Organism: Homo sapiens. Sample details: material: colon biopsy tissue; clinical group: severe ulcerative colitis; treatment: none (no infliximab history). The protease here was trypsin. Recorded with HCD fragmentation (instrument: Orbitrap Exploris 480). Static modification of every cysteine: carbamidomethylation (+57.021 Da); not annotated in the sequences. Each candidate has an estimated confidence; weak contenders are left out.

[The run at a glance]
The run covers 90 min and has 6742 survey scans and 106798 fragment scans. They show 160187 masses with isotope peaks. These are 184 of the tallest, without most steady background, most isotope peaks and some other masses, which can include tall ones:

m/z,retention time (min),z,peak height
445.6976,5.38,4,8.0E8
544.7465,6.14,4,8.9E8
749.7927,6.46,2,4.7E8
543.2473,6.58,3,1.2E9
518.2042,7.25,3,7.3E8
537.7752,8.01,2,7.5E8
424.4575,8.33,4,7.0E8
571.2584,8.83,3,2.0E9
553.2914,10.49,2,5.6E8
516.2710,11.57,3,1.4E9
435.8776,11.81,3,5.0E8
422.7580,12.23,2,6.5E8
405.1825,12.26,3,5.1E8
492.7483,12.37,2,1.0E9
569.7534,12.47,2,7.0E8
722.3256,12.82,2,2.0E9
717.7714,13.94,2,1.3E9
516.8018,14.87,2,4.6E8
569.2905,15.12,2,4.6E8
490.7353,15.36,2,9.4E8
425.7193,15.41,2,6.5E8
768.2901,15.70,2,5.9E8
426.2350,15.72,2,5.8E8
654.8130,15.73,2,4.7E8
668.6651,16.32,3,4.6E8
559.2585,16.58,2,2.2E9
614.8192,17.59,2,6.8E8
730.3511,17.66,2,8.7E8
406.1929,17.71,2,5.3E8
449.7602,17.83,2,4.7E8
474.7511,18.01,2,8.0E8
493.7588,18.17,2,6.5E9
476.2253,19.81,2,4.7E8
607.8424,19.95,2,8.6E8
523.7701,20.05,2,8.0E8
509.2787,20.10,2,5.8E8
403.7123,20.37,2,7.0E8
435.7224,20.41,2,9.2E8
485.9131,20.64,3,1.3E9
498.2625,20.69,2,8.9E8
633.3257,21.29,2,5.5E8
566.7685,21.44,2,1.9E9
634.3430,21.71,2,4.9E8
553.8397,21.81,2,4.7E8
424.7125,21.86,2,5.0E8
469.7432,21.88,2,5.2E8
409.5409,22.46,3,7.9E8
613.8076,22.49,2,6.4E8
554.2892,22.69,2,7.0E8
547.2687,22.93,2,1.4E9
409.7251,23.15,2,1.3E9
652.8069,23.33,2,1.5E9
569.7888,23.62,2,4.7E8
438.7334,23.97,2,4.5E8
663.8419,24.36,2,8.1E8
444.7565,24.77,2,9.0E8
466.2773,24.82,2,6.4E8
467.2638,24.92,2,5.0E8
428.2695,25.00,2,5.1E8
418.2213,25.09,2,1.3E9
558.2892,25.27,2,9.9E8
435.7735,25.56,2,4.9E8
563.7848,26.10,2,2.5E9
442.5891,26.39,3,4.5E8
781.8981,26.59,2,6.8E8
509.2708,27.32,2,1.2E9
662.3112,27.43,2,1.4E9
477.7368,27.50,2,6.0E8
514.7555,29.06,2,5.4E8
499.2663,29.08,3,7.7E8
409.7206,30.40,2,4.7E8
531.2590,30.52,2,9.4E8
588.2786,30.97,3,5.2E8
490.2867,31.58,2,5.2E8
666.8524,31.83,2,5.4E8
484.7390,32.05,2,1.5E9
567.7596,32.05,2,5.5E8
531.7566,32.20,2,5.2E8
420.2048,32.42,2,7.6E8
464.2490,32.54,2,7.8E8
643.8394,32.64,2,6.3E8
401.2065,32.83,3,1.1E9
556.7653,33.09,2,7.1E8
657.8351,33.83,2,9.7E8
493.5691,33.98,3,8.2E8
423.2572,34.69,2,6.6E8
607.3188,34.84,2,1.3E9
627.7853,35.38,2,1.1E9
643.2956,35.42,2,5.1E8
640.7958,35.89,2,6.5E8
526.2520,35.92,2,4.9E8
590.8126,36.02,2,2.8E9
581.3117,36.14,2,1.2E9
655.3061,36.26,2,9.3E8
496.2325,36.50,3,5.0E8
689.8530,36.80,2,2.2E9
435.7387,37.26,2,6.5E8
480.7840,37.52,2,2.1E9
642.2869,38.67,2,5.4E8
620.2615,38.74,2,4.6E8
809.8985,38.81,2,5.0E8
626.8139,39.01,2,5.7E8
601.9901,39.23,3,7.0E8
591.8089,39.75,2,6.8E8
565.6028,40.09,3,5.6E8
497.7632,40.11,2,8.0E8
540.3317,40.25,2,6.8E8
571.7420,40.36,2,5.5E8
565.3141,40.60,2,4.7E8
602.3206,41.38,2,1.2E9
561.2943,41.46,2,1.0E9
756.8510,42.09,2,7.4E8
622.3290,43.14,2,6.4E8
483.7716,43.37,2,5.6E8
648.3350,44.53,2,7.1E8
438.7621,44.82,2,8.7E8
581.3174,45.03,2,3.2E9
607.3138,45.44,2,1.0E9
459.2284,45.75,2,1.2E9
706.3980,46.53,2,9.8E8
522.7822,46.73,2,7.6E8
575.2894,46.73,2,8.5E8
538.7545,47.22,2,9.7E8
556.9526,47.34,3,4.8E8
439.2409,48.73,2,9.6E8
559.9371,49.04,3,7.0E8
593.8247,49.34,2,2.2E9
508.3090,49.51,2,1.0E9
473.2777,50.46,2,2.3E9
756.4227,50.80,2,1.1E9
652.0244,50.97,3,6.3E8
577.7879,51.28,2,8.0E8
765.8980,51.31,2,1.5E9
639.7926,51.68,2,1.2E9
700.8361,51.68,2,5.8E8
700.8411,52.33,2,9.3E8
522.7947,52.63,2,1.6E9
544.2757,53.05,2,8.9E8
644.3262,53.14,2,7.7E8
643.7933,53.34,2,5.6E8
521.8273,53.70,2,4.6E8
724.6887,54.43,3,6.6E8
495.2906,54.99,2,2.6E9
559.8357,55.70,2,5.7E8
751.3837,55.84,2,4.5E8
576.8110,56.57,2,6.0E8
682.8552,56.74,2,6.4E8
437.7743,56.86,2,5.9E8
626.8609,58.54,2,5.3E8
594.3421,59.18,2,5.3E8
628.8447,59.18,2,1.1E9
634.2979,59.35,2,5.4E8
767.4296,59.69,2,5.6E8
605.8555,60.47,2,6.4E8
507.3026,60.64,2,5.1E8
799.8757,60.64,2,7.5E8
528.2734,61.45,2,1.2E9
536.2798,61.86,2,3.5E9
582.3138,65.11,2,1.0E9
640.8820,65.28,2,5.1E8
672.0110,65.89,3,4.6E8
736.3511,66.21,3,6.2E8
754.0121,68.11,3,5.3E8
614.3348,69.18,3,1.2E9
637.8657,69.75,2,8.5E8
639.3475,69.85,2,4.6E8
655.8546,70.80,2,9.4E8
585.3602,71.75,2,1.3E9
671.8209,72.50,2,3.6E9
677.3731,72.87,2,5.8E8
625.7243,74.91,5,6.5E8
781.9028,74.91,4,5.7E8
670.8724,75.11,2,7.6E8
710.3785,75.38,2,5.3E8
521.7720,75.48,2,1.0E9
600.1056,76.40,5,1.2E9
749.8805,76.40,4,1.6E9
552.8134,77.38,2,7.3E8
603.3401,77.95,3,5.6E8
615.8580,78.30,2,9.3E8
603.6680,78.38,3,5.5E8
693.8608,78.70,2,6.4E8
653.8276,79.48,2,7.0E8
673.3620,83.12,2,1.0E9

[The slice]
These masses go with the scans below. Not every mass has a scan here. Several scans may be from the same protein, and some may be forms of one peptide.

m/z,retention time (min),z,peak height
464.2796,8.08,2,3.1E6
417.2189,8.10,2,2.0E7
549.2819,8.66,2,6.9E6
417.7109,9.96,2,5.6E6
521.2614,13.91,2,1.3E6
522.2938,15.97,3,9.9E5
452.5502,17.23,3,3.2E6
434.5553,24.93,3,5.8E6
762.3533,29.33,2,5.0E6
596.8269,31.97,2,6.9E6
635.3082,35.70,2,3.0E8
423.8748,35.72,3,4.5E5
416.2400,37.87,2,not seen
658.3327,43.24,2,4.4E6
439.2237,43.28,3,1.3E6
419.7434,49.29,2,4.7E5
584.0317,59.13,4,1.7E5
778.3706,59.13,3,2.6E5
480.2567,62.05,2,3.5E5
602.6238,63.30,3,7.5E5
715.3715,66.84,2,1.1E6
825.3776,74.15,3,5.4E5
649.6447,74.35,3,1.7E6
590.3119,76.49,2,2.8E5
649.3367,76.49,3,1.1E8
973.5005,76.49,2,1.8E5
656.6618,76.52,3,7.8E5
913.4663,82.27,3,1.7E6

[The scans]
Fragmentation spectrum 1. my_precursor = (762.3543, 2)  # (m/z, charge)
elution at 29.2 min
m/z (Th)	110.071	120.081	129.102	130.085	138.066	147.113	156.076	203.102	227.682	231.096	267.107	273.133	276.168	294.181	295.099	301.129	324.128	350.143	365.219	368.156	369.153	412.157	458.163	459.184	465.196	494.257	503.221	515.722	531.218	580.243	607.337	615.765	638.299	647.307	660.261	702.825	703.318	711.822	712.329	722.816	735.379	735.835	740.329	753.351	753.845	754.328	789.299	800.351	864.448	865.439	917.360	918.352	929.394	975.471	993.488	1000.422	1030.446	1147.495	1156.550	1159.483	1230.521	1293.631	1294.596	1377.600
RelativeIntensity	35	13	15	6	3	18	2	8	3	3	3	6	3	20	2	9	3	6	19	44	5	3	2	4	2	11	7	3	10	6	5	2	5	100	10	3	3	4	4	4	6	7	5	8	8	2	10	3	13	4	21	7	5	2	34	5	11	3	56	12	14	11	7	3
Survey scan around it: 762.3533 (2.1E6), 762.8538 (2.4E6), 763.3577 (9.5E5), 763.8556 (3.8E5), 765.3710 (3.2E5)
Rank 1: TEHYEEQIEAFK
Confidence: 0.99
Annotated peaks: y1 +K at 147.113; y2 +F at 294.181; y3 +A at 365.219; y4 +E at 494.257; y5 +I at 607.337; y7 +EQ at 864.448; y8 +E at 993.488; y9 +Y at 1156.550; y10++ +H at 647.307; y11++ +E at 711.822; b2 +TE at 231.096; b3 +H at 368.156; b4 +Y at 531.218; b5 +E at 660.261; b6 +E at 789.299; b7 +Q at 917.360; b7++ at 459.184; b8 +I at 1030.446; b8++ at 515.722; b9 +E at 1159.483; b9++ at 580.243; b10 +A at 1230.521; b10++ at 615.765; b11 +F at 1377.600; y1-H2O at 129.102; y1-NH3 at 130.085; y2-H2O at 276.168; y8-H2O at 975.471; y10-H2O++ at 638.299; y11-H2O++ at 702.825; y11-NH3++ at 703.318; b3-H2O at 350.143; a2 at 203.102; a4 at 503.221; precursor-H2O++ at 753.351; precursor-NH3++ at 753.845; internal EH at 267.107; internal HY-CO at 273.133; internal HY at 301.129; imm(H) at 110.071; imm(F) at 120.081; y11++ 13C at 712.329

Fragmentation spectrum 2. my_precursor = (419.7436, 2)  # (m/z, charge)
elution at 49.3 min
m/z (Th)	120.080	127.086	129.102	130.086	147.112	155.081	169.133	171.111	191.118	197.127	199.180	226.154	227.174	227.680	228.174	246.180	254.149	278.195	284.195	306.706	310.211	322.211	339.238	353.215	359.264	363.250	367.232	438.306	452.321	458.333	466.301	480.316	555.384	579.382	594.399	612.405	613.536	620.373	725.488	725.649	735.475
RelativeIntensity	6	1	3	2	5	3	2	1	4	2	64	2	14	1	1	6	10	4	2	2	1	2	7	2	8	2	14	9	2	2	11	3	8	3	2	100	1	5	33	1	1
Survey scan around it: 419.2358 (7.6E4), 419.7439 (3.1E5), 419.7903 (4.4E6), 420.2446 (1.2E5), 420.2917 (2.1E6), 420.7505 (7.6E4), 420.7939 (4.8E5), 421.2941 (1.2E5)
Rank 1: AFGVAFVK
Confidence: 0.90
Annotated peaks: y1 +K at 147.112; y2 +V at 246.180; y6 at 620.373; y1-H2O at 129.102; y1-NH3 at 130.086; a2 at 191.118; imm(F) at 120.080
Apparently also in the isolation window: LLGPVLVK (2+, m/z 419.79): b2 at 227.174; b3 at 284.195; y3 at 359.264; y4 at 458.333; b5 at 480.316; y5 at 555.384; y6 at 612.405; y7 at 725.488

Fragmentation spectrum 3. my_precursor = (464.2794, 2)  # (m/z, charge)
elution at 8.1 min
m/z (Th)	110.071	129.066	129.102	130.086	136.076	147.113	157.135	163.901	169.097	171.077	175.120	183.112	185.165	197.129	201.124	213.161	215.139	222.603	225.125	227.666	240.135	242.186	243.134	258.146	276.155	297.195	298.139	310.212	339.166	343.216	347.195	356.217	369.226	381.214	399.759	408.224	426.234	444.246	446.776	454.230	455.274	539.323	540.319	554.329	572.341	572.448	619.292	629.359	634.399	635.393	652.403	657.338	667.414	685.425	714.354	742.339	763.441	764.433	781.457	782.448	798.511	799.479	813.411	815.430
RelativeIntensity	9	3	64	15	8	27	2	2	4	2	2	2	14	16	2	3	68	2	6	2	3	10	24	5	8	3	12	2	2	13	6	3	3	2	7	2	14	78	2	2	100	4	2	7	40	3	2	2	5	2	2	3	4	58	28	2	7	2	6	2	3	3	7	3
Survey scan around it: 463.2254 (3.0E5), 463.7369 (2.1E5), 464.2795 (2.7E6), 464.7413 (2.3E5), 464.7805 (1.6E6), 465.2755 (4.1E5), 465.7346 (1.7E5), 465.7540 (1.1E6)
Rank 1: EIIKPAEK
Confidence: 0.99
Annotated peaks: y1 +K at 147.113; y2 +E at 276.155; y3 +A at 347.195; y4 +P at 444.246; y5 +K at 572.341; y6 +I at 685.425; y6++ at 343.216; y7 +I at 798.511; y7++ at 399.759; b2 +EI at 243.134; b3 +I at 356.217; b6 +KPA at 652.403; y1-H2O at 129.102; y1-NH3 at 130.086; y2-H2O at 258.146; y4-H2O at 426.234; y5-H2O at 554.329; y6-H2O at 667.414; b2-H2O at 225.125; b6-H2O at 634.399; b7-H2O at 763.441; a2 at 215.139; precursor-H2O++ at 455.274; internal PA at 169.097; internal IK at 242.186; internal KPA at 297.195; internal PAE at 298.139

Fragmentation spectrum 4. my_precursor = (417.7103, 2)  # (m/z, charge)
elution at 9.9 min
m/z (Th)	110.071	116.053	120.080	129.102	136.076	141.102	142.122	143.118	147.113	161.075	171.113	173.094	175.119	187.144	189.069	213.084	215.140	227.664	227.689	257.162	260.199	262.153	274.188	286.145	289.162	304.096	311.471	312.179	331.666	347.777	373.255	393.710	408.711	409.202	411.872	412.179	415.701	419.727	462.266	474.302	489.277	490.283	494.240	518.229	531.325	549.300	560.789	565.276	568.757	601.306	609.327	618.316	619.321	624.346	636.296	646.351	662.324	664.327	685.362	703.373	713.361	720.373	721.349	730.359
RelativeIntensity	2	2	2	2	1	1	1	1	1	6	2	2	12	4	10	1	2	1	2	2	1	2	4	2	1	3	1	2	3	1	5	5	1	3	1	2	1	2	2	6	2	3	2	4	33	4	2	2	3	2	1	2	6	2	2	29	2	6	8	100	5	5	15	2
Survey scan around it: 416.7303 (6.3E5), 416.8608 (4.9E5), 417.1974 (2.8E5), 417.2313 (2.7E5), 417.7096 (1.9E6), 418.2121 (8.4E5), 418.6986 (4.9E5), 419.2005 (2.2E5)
Rank 1: MGN(+0.98)GTVVR
Confidence: 0.99
Annotated peaks: y1 +R at 175.119; y2 +V at 274.188; y3 +V at 373.255; y4 +T at 474.302; y5 +G at 531.325; y6 +N(+0.98) at 646.351; y7 +G at 703.373; b2 +MG at 189.069; b3 +N(+0.98) at 304.096; y2-NH3 at 257.162; y7-H2O at 685.362; a2 at 161.075

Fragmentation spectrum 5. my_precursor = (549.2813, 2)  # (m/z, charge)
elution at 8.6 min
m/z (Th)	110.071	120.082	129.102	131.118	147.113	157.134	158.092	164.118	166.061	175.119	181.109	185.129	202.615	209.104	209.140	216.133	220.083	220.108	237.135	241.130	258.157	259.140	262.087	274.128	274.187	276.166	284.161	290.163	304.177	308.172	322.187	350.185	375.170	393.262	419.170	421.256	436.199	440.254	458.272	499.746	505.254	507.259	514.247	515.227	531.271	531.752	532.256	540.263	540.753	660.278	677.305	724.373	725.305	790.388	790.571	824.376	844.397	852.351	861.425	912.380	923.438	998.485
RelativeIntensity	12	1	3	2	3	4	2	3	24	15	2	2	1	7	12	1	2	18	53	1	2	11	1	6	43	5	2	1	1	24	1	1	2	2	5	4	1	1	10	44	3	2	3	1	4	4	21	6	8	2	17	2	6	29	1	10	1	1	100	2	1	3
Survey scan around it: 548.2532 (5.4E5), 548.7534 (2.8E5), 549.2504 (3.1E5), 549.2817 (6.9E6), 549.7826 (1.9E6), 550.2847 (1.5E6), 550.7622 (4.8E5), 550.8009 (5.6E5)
Rank 1: VHAIQCDVR
Confidence: 0.99
Annotated peaks: y1 +R at 175.119; y2 +V at 274.187; y5 +QCD at 677.305; y6 +I at 790.388; y7 +A at 861.425; y8 +H at 998.485; y8++ at 499.746; b2 +VH at 237.135; b3 +A at 308.172; b4 +I at 421.256; b7 +QCD at 824.376; b8 +V at 923.438; y1-NH3 at 158.092; y5-NH3 at 660.278; y7-NH3 at 844.397; b3-H2O at 290.163; a2 at 209.140; a4 at 393.262; internal AI-CO at 157.134; internal HA-CO at 181.109; internal AI at 185.129; internal HA at 209.104; internal HAI at 322.187; imm(H) at 110.071

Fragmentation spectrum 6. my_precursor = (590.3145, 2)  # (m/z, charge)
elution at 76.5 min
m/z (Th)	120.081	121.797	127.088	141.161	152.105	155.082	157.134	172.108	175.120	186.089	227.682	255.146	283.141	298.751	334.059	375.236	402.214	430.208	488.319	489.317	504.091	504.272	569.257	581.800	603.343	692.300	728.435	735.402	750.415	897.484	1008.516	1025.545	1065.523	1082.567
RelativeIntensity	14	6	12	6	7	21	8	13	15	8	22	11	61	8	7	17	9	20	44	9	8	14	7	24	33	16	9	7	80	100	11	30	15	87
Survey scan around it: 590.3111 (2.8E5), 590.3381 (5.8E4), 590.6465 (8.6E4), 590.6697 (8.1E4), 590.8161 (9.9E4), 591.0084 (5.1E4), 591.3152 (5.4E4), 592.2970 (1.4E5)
Rank 1: PGQFFDLSIR
Confidence: 0.99
Annotated peaks: y1 +R at 175.120; y3 +SI at 375.236; y4 +L at 488.319; y5 +D at 603.343; y6 +F at 750.415; y7 +F at 897.484; y8 +Q at 1025.545; y9 +G at 1082.567; b2 +PG at 155.082; b3 +Q at 283.141; b4 +F at 430.208; b6 +FD at 692.300; y8-NH3 at 1008.516; y8-H2O++ at 504.272; a2 at 127.088; a3 at 255.146; a4 at 402.214; precursor-NH3++ at 581.800; internal GQ at 186.089; imm(F) at 120.081

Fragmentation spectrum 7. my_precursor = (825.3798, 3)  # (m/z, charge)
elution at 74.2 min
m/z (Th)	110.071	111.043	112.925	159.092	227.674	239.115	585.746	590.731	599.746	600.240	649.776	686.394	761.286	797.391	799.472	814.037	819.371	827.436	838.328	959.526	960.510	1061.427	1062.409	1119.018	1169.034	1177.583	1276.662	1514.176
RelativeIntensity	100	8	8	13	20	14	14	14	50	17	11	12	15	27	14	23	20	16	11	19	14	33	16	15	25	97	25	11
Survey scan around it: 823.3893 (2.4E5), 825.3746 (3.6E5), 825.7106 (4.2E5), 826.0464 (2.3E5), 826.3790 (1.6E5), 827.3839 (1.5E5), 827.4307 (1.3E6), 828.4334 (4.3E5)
Rank 1: HTDEMFWNHVSMCILNGGGIR
Confidence: 0.90
Annotated peaks: y7 at 686.394; y8 +I at 799.472; y9 +C at 959.526; y11 +SM at 1177.583; y12 +V at 1276.662; y20++ at 1169.034; b2 +HT at 239.115; b6 at 761.286; b8 +WN at 1061.427; b9++ +H at 599.746; b13++ at 838.328; b9-H2O++ at 590.731; precursor-H2O+++ at 819.371; imm(H) at 110.071; imm(W) at 159.092

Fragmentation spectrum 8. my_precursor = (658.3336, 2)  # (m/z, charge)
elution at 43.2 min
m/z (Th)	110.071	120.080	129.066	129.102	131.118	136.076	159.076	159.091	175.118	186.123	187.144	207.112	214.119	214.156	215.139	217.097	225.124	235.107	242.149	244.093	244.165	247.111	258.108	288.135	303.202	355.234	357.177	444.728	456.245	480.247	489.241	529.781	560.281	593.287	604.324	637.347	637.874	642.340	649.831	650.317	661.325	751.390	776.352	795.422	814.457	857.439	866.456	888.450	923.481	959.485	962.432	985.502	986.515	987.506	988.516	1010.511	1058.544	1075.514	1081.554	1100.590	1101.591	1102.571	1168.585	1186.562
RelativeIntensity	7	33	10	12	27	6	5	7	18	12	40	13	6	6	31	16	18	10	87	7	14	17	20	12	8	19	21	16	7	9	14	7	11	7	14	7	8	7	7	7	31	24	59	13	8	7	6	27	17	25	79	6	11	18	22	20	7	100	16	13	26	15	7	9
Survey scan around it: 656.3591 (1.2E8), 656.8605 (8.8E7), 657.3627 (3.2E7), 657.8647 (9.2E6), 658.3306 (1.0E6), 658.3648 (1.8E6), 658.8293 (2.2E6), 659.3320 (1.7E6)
Rank 1: GAEVAHFMNALR
Confidence: 0.99
Annotated peaks: y1 +R at 175.118; y5 at 604.324; y6 +F at 751.390; y7 +H at 888.450; y7++ at 444.728; y8 +A at 959.485; y8++ at 480.247; y9 +V at 1058.544; y9++ at 529.781; b2 +GA at 129.066; b3 +E at 258.108; b4 +V at 357.177; imm(H) at 110.071; imm(F) at 120.080

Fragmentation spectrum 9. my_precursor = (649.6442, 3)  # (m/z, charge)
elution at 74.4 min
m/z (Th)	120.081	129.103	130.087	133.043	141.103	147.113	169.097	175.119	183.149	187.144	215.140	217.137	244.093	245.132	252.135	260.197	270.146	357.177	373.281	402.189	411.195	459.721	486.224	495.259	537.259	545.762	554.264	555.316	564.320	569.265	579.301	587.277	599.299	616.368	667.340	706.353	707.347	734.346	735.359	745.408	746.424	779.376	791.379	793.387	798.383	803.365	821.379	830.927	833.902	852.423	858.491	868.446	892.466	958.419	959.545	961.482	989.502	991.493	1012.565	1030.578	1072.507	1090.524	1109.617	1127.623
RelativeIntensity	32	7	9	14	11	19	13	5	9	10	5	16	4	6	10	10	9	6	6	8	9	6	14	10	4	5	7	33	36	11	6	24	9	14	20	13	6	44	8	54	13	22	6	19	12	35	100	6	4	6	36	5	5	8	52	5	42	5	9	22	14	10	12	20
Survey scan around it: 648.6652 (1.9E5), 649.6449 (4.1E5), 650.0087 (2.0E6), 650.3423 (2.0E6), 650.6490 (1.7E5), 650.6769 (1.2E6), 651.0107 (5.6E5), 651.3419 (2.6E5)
Rank 1: SLHSELMCPICLDMLK
Confidence: 0.99
Annotated peaks: y1 +K at 147.113; y2 +L at 260.197; y6 at 779.376; y7 +I at 892.466; y8 +P at 989.502; y8++ at 495.259; b5 at 554.264; b6 +L at 667.340; b7 +M at 798.383; b8 +C at 958.419; y1-H2O at 129.103; y1-NH3 at 130.087; imm(C(cam)) at 133.043
Apparently also in the isolation window: DRDVTFSPATIENELIK (3+, m/z 650.01): y3 at 373.281; b5 at 587.277; y5 at 616.368; b6 at 734.346; y6 at 745.408; b7 at 821.379; y7 at 858.491; y8 at 959.545; y9 at 1030.578; b10 at 1090.524

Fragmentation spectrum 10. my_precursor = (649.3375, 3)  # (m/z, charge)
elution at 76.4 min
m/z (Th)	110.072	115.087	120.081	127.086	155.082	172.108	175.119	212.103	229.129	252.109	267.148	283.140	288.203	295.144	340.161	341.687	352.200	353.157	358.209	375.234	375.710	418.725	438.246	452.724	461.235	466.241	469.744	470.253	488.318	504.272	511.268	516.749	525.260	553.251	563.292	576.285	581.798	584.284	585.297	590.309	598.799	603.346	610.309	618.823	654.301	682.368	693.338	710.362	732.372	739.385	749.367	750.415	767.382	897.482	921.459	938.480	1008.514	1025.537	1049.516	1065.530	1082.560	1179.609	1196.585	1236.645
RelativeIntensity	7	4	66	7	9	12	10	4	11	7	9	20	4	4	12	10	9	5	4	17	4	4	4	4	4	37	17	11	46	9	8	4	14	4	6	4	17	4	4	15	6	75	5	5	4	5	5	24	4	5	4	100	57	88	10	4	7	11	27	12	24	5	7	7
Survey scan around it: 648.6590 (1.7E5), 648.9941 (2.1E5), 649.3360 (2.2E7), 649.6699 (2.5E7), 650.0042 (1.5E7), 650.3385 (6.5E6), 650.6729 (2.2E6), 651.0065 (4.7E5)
Relative to scan 6, this peptide measures about 766.38 Da heavier. The two peak together, so the shorter may have broken off the longer in the ion source. The peaks in common include scan 6's y1, y3, y4, y5, y6, y7, y8 and y9. Shifted by that mass: scan 6's b2 to 921.459 (b9 here), b3 to 1049.516 (b10 here), b4 to 1196.585 (b11 here).
Rank 1: ITHNPFGPGQFFDLSIR
Confidence: 0.99
Annotated peaks: y1 +R at 175.119; y2 +I at 288.203; y3 +S at 375.234; y4 +L at 488.318; y5 +D at 603.346; y6 +F at 750.415; y6++ at 375.710; y7 +F at 897.482; y8 +Q at 1025.537; y9 +G at 1082.560; y10 +P at 1179.609; y10++ at 590.309; y11 +G at 1236.645; y11++ at 618.823; b3 +ITH at 352.200; b4 +N at 466.241; b5 +P at 563.292; b6 +F at 710.362; b7 +G at 767.382; b9 +PG at 921.459; b9++ at 461.235; b10 +Q at 1049.516; b10++ at 525.260; b11 +F at 1196.585; b11++ at 598.799; y3-NH3 at 358.209; y8-NH3 at 1008.514; y8-H2O++ at 504.272; y9-NH3 at 1065.530; y10-NH3++ at 581.798; y11-NH3++ at 610.309; y13-NH3++ at 732.372; b6-NH3 at 693.338; b7-H2O at 749.367; b9-NH3++ at 452.724; b10-NH3++ at 516.749; a4 at 438.246; a6 at 682.368; a7 at 739.385; internal GP-CO at 127.086; internal GP at 155.082; internal NP at 212.103; internal HN at 252.109; internal FF-CO at 267.148; internal PGQ at 283.140; internal FF at 295.144; internal GPGQ at 340.161; internal THN at 353.157; internal PFGPGQ at 584.284; imm(H) at 110.072; imm(F) at 120.081

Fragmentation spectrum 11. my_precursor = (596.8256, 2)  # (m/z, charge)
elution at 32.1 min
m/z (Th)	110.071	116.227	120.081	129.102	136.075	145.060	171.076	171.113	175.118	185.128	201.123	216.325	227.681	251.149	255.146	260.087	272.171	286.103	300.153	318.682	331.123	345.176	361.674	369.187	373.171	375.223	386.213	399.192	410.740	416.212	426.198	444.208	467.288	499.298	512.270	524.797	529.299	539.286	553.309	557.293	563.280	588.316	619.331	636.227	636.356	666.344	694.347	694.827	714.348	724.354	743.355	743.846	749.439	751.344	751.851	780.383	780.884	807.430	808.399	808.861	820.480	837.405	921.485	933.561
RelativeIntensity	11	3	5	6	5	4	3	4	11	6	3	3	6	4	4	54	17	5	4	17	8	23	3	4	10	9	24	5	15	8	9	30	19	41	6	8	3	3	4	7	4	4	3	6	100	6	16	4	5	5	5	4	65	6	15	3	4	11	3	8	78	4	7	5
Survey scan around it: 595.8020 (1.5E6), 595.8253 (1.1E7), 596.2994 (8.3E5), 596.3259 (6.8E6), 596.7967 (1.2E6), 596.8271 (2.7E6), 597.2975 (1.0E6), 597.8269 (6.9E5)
Rank 1: SGDIALHINPR
Confidence: 0.99
Annotated peaks: y1 +R at 175.118; y2 +P at 272.171; y3 +N at 386.213; y4 +I at 499.298; y5 +H at 636.356; y5++ at 318.682; y6 +L at 749.439; y6++ at 375.223; y7 +A at 820.480; y7++ at 410.740; y8 +I at 933.561; y8++ at 467.288; y9++ +D at 524.797; y10++ +G at 553.309; b2 +SG at 145.060; b3 +D at 260.087; b4 +I at 373.171; b5 +A at 444.208; b6 +L at 557.293; b7 +H at 694.347; b8 +I at 807.430; b9 +N at 921.485; y2-NH3 at 255.146; y3-NH3 at 369.187; y5-NH3 at 619.331; b5-H2O at 426.198; b6-H2O at 539.286; a4 at 345.176; a5 at 416.212; a6 at 529.299; precursor-NH3++ at 588.316; internal IA at 185.128; internal LH at 251.149; internal DIA at 300.153; imm(H) at 110.071

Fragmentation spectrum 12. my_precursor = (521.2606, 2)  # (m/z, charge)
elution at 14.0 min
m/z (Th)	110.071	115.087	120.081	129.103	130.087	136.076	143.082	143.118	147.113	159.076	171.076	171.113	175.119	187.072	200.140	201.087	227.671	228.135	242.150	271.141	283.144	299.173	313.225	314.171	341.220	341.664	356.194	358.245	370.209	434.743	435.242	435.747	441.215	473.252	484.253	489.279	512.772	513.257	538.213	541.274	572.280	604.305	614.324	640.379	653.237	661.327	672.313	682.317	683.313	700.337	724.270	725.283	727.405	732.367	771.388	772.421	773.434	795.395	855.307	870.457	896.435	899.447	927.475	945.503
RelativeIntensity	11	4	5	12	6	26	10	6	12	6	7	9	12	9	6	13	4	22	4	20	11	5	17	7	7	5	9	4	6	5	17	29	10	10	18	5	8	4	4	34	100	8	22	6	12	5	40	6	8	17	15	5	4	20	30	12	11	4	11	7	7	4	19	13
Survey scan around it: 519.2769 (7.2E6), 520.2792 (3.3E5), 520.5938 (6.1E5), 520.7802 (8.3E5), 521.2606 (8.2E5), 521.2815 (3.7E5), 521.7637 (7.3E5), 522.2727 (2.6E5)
Rank 1: AAQVMGPPDR
Confidence: 0.99
Annotated peaks: y1 +R at 175.119; y4 +PPD at 484.253; y5 +G at 541.274; y6 +M at 672.313; y7 +V at 771.388; y8 +Q at 899.447; b2 +AA at 143.082; b3 +Q at 271.141; b4 +V at 370.209; y8-H2O++ at 441.215; a2 at 115.087; internal AQV at 299.173

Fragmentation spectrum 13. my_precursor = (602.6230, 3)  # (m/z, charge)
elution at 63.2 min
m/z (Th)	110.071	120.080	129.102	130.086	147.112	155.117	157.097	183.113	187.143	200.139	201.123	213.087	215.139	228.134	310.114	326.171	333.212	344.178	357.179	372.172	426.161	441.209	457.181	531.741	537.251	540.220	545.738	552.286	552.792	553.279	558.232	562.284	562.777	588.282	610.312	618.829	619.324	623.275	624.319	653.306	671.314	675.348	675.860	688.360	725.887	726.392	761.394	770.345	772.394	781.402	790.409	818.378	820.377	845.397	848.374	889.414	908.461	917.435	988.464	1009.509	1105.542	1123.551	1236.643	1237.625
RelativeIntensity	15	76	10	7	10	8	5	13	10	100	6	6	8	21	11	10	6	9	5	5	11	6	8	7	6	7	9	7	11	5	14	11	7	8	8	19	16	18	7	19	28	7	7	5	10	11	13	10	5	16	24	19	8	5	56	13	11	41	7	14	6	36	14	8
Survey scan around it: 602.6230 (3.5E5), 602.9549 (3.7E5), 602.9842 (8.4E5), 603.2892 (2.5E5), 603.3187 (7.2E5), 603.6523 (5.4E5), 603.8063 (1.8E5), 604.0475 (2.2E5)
Rank 1: DGHFTLFAPT(-18.01)NEAFEK
Confidence: 0.45
Other candidates: DGHFTLFAPTNE(-18.01)AFEK - 0.20; DGHFTLFAPTNEAFE(-18.01)K - 0.20
Annotated peaks for the leading candidate: y1 +K at 147.112; y7 at 820.377; y8 +P at 917.435; y9 +A at 988.464; y12++ +TLF at 675.348; b3 +DGH at 310.114; b4 +F at 457.181; b5 +T at 558.232; b6 +L at 671.314; b7 +F at 818.378; b8 +A at 889.414; y1-H2O at 129.102; y1-NH3 at 130.086; b5-H2O at 540.220; b6-H2O at 653.306; imm(H) at 110.071; imm(F) at 120.080

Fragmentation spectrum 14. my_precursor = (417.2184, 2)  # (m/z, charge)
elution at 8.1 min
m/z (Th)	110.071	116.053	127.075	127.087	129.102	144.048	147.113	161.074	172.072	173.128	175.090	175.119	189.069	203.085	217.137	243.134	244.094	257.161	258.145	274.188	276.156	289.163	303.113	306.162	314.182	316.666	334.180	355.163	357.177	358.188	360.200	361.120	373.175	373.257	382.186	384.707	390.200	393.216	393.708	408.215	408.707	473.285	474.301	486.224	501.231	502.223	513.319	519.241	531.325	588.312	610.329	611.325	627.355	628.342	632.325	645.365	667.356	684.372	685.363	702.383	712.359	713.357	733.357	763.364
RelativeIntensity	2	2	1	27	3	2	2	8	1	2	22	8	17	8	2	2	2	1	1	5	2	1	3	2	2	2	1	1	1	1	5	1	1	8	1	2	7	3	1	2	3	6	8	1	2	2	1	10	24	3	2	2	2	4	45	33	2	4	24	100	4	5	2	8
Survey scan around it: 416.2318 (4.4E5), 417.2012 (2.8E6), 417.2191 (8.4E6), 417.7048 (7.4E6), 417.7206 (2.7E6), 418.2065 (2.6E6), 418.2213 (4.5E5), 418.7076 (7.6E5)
Relative to scan 4, this peptide measures about 0.98 Da lighter. Shared peaks include that scan's b2, y1, y2, y3, y4 and y5. Shifted by that mass: that scan's b3 to 303.113, y6 to 645.365, y7 to 702.383.
Rank 1: MGNGTVVR
Confidence: 0.99
Annotated peaks: y1 +R at 175.119; y2 +V at 274.188; y3 +V at 373.257; y4 +T at 474.301; y5 +G at 531.325; y6 +N at 645.365; y7 +G at 702.383; b2 +MG at 189.069; b3 +N at 303.113; y2-NH3 at 257.161; y5-H2O at 513.319; y6-H2O at 627.355; y6-NH3 at 628.342; y6-H2O++ at 314.182; y7-NH3 at 685.363; a2 at 161.074; precursor-H2O++ at 408.215; precursor-NH3++ at 408.707; internal GN at 172.072; internal GTV at 258.145

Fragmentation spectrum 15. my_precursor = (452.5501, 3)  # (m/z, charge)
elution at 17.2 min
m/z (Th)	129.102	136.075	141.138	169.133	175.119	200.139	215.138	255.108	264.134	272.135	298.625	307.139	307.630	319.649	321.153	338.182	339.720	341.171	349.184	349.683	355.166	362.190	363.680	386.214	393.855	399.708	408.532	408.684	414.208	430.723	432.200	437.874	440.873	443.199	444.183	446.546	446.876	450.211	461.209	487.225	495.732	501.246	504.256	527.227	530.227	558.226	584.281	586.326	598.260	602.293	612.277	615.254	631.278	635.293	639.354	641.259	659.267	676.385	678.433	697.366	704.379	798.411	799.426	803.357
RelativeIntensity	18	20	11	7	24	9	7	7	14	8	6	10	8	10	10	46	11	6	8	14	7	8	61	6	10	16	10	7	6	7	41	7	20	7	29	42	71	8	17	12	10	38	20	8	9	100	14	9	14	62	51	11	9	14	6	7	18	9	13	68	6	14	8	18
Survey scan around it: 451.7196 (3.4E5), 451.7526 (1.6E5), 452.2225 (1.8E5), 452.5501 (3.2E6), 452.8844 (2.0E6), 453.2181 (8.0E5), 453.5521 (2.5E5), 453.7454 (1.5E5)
Rank 1: DRDGNTLT(-18.01)YYR
Confidence: 0.65
Annotated peaks: y1 +R at 175.119; y2 +Y at 338.182; y3 +Y at 501.246; y4 +T(-18.01) at 584.281; y5 +L at 697.366; y5++ at 349.184; y6 +T at 798.411; y6++ at 399.708; y10+++ at 414.208; b2 +DR at 272.135; b4 +DG at 444.183; b5 +N at 558.226; b6 +T at 659.267; y2-NH3 at 321.153; b2-NH3 at 255.108; b6-H2O at 641.259; a5 at 530.227; a6 at 631.278; precursor-H2O+++ at 446.546; precursor-NH3+++ at 446.876; internal TL at 215.138; internal RDGN at 443.199; imm(Y) at 136.075

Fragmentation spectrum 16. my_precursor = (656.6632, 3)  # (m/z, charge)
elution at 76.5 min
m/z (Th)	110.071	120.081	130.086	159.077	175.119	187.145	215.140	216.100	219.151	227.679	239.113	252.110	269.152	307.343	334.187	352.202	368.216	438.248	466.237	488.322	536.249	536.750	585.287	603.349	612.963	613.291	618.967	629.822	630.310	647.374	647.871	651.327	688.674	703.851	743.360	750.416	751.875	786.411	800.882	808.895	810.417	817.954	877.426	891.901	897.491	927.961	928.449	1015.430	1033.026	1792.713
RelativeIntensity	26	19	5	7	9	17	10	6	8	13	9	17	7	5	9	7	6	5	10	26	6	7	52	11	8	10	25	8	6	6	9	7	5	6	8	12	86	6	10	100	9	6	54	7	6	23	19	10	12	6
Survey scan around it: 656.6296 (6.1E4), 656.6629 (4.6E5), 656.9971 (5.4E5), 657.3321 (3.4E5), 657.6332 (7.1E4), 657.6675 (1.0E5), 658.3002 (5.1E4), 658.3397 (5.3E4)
Rank 1: no confident match

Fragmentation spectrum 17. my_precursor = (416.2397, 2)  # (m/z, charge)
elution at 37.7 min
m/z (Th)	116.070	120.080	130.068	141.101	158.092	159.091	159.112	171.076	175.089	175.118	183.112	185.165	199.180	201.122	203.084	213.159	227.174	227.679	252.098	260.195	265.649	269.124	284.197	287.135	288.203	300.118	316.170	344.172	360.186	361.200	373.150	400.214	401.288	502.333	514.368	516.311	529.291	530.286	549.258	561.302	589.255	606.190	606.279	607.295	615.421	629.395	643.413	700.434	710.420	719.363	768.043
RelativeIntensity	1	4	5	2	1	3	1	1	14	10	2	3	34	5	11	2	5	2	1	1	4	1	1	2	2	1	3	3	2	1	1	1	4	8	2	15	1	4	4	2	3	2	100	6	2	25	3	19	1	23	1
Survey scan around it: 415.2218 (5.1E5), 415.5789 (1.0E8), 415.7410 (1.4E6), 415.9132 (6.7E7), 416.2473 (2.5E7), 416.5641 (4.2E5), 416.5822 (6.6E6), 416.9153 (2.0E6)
Rank 1: MALVLER
Confidence: 0.55
Other candidates: MADILLR - 0.15
Annotated peaks for the leading candidate: y1 +R at 175.118; y4 +VLE at 516.311; y5 +L at 629.395; y6 +A at 700.434; b2 +MA at 203.084; b3 +L at 316.170; y1-NH3 at 158.092; y2-NH3 at 287.135; y3-NH3 at 400.214; a2 at 175.089; internal ALV at 284.197

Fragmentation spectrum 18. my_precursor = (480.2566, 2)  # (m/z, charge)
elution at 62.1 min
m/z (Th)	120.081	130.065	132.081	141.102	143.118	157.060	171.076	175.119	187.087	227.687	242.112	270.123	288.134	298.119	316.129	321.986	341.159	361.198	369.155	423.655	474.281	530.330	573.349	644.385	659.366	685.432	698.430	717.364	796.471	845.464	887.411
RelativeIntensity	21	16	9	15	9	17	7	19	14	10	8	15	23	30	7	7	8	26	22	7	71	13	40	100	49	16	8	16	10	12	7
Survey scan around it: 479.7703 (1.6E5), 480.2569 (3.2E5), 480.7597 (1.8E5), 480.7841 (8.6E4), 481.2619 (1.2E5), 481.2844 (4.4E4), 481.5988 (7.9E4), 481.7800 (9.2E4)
Rank 1: EWAVIWR
Confidence: 0.99
Annotated peaks: y1 +R at 175.119; y2 +W at 361.198; y3 +I at 474.281; y4 +V at 573.349; y5 +A at 644.385; b2 +EW at 316.129; b2-H2O at 298.119; b3-H2O at 369.155; a2 at 288.134

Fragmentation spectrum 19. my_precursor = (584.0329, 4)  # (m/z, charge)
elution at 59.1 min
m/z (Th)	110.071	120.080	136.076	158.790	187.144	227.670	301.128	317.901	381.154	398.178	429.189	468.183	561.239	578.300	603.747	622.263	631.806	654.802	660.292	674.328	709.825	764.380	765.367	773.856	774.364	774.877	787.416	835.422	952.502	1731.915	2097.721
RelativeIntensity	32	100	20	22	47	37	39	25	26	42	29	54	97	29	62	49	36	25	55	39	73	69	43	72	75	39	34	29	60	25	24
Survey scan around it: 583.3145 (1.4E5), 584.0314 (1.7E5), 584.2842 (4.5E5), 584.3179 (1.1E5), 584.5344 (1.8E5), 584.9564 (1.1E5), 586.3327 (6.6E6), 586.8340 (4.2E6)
Rank 1: DQHSPGFGENHLVQLIYHQN
Confidence: 0.99
Annotated peaks: y3 +HQN at 398.178; y4 +Y at 561.239; y5 +I at 674.328; y6 +L at 787.416; b3 +DQH at 381.154; b4 +S at 468.183; b6 +PG at 622.263; b11++ at 603.747; b12++ +L at 660.292; b13++ +V at 709.825; b14++ +Q at 773.856; internal YH at 301.128; internal YHQ at 429.189; imm(H) at 110.071; imm(F) at 120.080; imm(Y) at 136.076; b14++ 13C at 774.364

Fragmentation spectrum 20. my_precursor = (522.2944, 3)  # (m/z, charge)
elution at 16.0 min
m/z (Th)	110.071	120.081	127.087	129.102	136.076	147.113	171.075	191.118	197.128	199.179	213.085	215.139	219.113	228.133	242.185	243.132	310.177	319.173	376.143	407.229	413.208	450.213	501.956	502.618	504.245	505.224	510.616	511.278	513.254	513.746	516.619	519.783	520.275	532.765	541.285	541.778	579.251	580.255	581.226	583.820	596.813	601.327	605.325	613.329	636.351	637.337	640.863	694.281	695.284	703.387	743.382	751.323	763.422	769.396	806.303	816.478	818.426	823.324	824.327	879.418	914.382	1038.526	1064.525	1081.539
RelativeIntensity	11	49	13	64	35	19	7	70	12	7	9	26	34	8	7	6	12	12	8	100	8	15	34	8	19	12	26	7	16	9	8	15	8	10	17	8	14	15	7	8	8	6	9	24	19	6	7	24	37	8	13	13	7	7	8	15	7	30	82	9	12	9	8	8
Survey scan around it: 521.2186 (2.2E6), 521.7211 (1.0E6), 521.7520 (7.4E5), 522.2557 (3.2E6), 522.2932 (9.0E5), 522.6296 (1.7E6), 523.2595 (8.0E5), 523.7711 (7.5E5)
Rank 1: EIIKPAEK(+43.01)SLHEK
Confidence: 0.85
Annotated peaks: y1 +K at 147.113; y3 +HE at 413.208; y5 +SL at 613.329; y9++ at 541.285; y10++ +K at 605.325; b2 +EI at 243.132; y1-H2O at 129.102; y9-NH3 at 1064.525; y9-NH3++ at 532.765; y10-NH3++ at 596.813; b7-H2O at 763.422; b9-H2O++ at 511.278; b11-H2O++ at 636.351; a2 at 215.139; precursor-NH3+++ at 516.619; imm(H) at 110.071

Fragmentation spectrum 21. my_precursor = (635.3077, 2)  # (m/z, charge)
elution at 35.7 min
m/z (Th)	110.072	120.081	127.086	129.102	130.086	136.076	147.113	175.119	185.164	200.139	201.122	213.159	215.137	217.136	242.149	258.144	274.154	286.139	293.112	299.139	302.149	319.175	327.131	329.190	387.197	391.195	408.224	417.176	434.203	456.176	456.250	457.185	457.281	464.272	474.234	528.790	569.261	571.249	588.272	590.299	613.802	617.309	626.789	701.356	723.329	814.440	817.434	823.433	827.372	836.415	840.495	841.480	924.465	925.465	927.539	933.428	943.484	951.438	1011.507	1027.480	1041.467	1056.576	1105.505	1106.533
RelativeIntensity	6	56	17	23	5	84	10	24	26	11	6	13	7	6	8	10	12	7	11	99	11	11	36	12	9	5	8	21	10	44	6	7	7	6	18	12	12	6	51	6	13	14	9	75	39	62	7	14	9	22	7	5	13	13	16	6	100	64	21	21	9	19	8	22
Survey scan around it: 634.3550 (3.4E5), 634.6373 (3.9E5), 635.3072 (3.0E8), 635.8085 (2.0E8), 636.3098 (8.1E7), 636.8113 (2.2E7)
Rank 1: YYEILNSPDR
Confidence: 0.99
Annotated peaks: y1 +R at 175.119; y3 +PD at 387.197; y4 +S at 474.234; y5 +N at 588.272; y6 +L at 701.356; y7 +I at 814.440; y8 +E at 943.484; y9 +Y at 1106.533; b2 +YY at 327.131; b3 +E at 456.176; b4 +I at 569.261; y5-NH3 at 571.249; y8-H2O at 925.465; a2 at 299.139; precursor-NH3++ at 626.789; internal YE at 293.112; imm(Y) at 136.076

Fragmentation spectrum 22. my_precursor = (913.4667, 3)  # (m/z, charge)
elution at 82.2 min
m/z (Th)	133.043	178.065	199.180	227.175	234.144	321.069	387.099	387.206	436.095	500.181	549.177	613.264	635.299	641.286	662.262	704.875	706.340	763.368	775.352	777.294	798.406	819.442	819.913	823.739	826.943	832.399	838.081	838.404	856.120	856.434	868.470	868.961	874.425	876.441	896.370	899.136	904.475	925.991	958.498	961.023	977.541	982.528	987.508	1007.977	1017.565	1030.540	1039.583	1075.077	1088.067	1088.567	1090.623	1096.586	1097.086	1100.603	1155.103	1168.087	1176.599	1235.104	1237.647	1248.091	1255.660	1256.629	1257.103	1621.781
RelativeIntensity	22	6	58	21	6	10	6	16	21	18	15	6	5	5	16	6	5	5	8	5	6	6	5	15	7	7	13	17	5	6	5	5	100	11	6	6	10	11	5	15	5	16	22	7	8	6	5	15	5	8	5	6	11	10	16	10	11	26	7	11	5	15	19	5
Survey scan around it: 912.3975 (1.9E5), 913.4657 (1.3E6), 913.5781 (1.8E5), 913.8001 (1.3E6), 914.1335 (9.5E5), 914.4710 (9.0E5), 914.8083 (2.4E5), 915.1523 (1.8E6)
Rank 1: LICCDILDVLDK(+43.01)HLIPAANTGESK
Confidence: 0.80
Annotated peaks: y2 +SK at 234.144; y6 at 635.299; y7 +A at 706.340; y9 +PA at 874.425; y10 +I at 987.508; y11 +L at 1100.603; y12 +H at 1237.647; y13++ +K(+43.01) at 704.875; y16++ +VLD at 868.470; y17++ +D at 925.991; y18++ +L at 982.528; y20++ +DI at 1096.586; y21++ +C at 1176.599; y22++ +C at 1256.629; y22+++ at 838.081; b2 +LI at 227.175; b3 +C at 387.206; b5 +CD at 662.262; b6 +I at 775.352; b13++ at 819.913; b14++ +L at 876.441; y19-NH3++ at 1030.540; y20-NH3++ at 1088.067; y21-NH3++ at 1168.087; y22-NH3++ at 1248.091; b13-NH3 at 1621.781; a2 at 199.180; internal CC at 321.069; internal CCD at 436.095; internal ICCD at 549.177; imm(C(cam)) at 133.043; y20-NH3++ 13C at 1088.567; y20++ 13C at 1097.086

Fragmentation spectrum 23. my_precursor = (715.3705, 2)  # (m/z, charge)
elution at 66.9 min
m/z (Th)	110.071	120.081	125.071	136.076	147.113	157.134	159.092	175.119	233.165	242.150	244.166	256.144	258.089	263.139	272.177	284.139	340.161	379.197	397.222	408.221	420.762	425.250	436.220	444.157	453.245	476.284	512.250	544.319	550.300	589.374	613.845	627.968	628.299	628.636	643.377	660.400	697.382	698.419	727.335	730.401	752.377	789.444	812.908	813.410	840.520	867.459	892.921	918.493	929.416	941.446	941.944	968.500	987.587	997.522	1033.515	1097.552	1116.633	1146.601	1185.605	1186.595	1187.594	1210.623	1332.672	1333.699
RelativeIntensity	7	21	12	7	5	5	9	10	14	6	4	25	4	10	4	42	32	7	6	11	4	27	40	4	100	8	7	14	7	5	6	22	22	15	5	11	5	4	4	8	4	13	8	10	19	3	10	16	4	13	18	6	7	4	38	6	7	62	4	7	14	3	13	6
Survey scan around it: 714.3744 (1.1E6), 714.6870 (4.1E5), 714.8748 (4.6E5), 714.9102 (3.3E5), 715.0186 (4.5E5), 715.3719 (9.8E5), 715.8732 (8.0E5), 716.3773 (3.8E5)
Rank 1: PWLDEEAISTLR
Confidence: 0.99
Annotated peaks: y1 +R at 175.119; y4 +STL at 476.284; y5 +I at 589.374; y6 +A at 660.400; y7 +E at 789.444; y8 +E at 918.493; y9 +D at 1033.515; y10 +L at 1146.601; y11 +W at 1332.672; b2 +PW at 284.139; b3 +L at 397.222; b4 +D at 512.250; y6-NH3 at 643.377; a2 at 256.144; imm(W) at 159.092

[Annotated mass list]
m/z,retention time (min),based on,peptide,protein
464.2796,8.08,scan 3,EIIKPAEK,POSTN
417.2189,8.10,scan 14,MGNGTVVR,LGALS4
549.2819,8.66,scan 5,VHAIQCDVR,DECR1
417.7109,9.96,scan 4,MGN(+0.98)GTVVR,LGALS4
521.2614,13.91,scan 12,AAQVMGPPDR,FUBP3
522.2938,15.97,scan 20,EIIKPAEK(+43.01)SLHEK,POSTN
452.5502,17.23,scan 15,DRDGNTLT(-18.01)YYR (uncertain),"C9, if the peptide is right"
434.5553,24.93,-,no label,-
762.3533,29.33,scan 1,TEHYEEQIEAFK,C9
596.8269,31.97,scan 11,SGDIALHINPR,LGALS4
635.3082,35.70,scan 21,YYEILNSPDR,YWHAE
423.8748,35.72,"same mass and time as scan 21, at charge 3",YYEILNSPDR,YWHAE
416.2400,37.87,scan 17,MALVLER (uncertain),-
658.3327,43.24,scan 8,GAEVAHFMNALR,NT5E
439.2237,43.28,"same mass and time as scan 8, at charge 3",GAEVAHFMNALR,NT5E
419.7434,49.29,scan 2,AFGVAFVK,DOCK5
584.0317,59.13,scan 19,DQHSPGFGENHLVQLIYHQN,VWA5A
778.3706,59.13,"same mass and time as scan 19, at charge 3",DQHSPGFGENHLVQLIYHQN,VWA5A
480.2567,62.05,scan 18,EWAVIWR,DOCK5
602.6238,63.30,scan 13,DGHFTLFAPT(-18.01)NEAFEK (site uncertain),POSTN
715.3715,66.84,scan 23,PWLDEEAISTLR,SMPDL3A
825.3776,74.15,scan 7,HTDEMFWNHVSMCILNGGGIR,NT5E
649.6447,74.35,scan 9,SLHSELMCPICLDMLK,RING1 (or a close relative)
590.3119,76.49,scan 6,PGQFFDLSIR,LGALS4
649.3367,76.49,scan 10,ITHNPFGPGQFFDLSIR,LGALS4
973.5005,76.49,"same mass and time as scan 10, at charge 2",ITHNPFGPGQFFDLSIR,LGALS4
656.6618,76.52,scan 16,no label,-
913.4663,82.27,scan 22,LICCDILDVLDK(+43.01)HLIPAANTGESK (uncertain),"YWHAE, if the peptide is right"

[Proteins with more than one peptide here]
- Scans 2 and 18: 2 peptides of Dedicator of cytokinesis protein 5 (DOCK5, Q9H7D0). These scans cover residues 97-103 and 546-553 of its 1870 residues.
- Scans 3, 13 and 20: 3 peptides of Periostin (POSTN, Q15063). These scans cover residues 266-281 and 490-502 of its 836 residues.
- Scans 4, 6, 10, 11 and 14: 4 peptides of Galectin-4 (LGALS4, P56470). These scans cover residues 230-248 and 263-279 of its 323 residues.
- Scans 7 and 8: 2 peptides of 5'-nucleotidase (NT5E, P21589). These scans cover residues 98-109 and 375-395 of its 574 residues.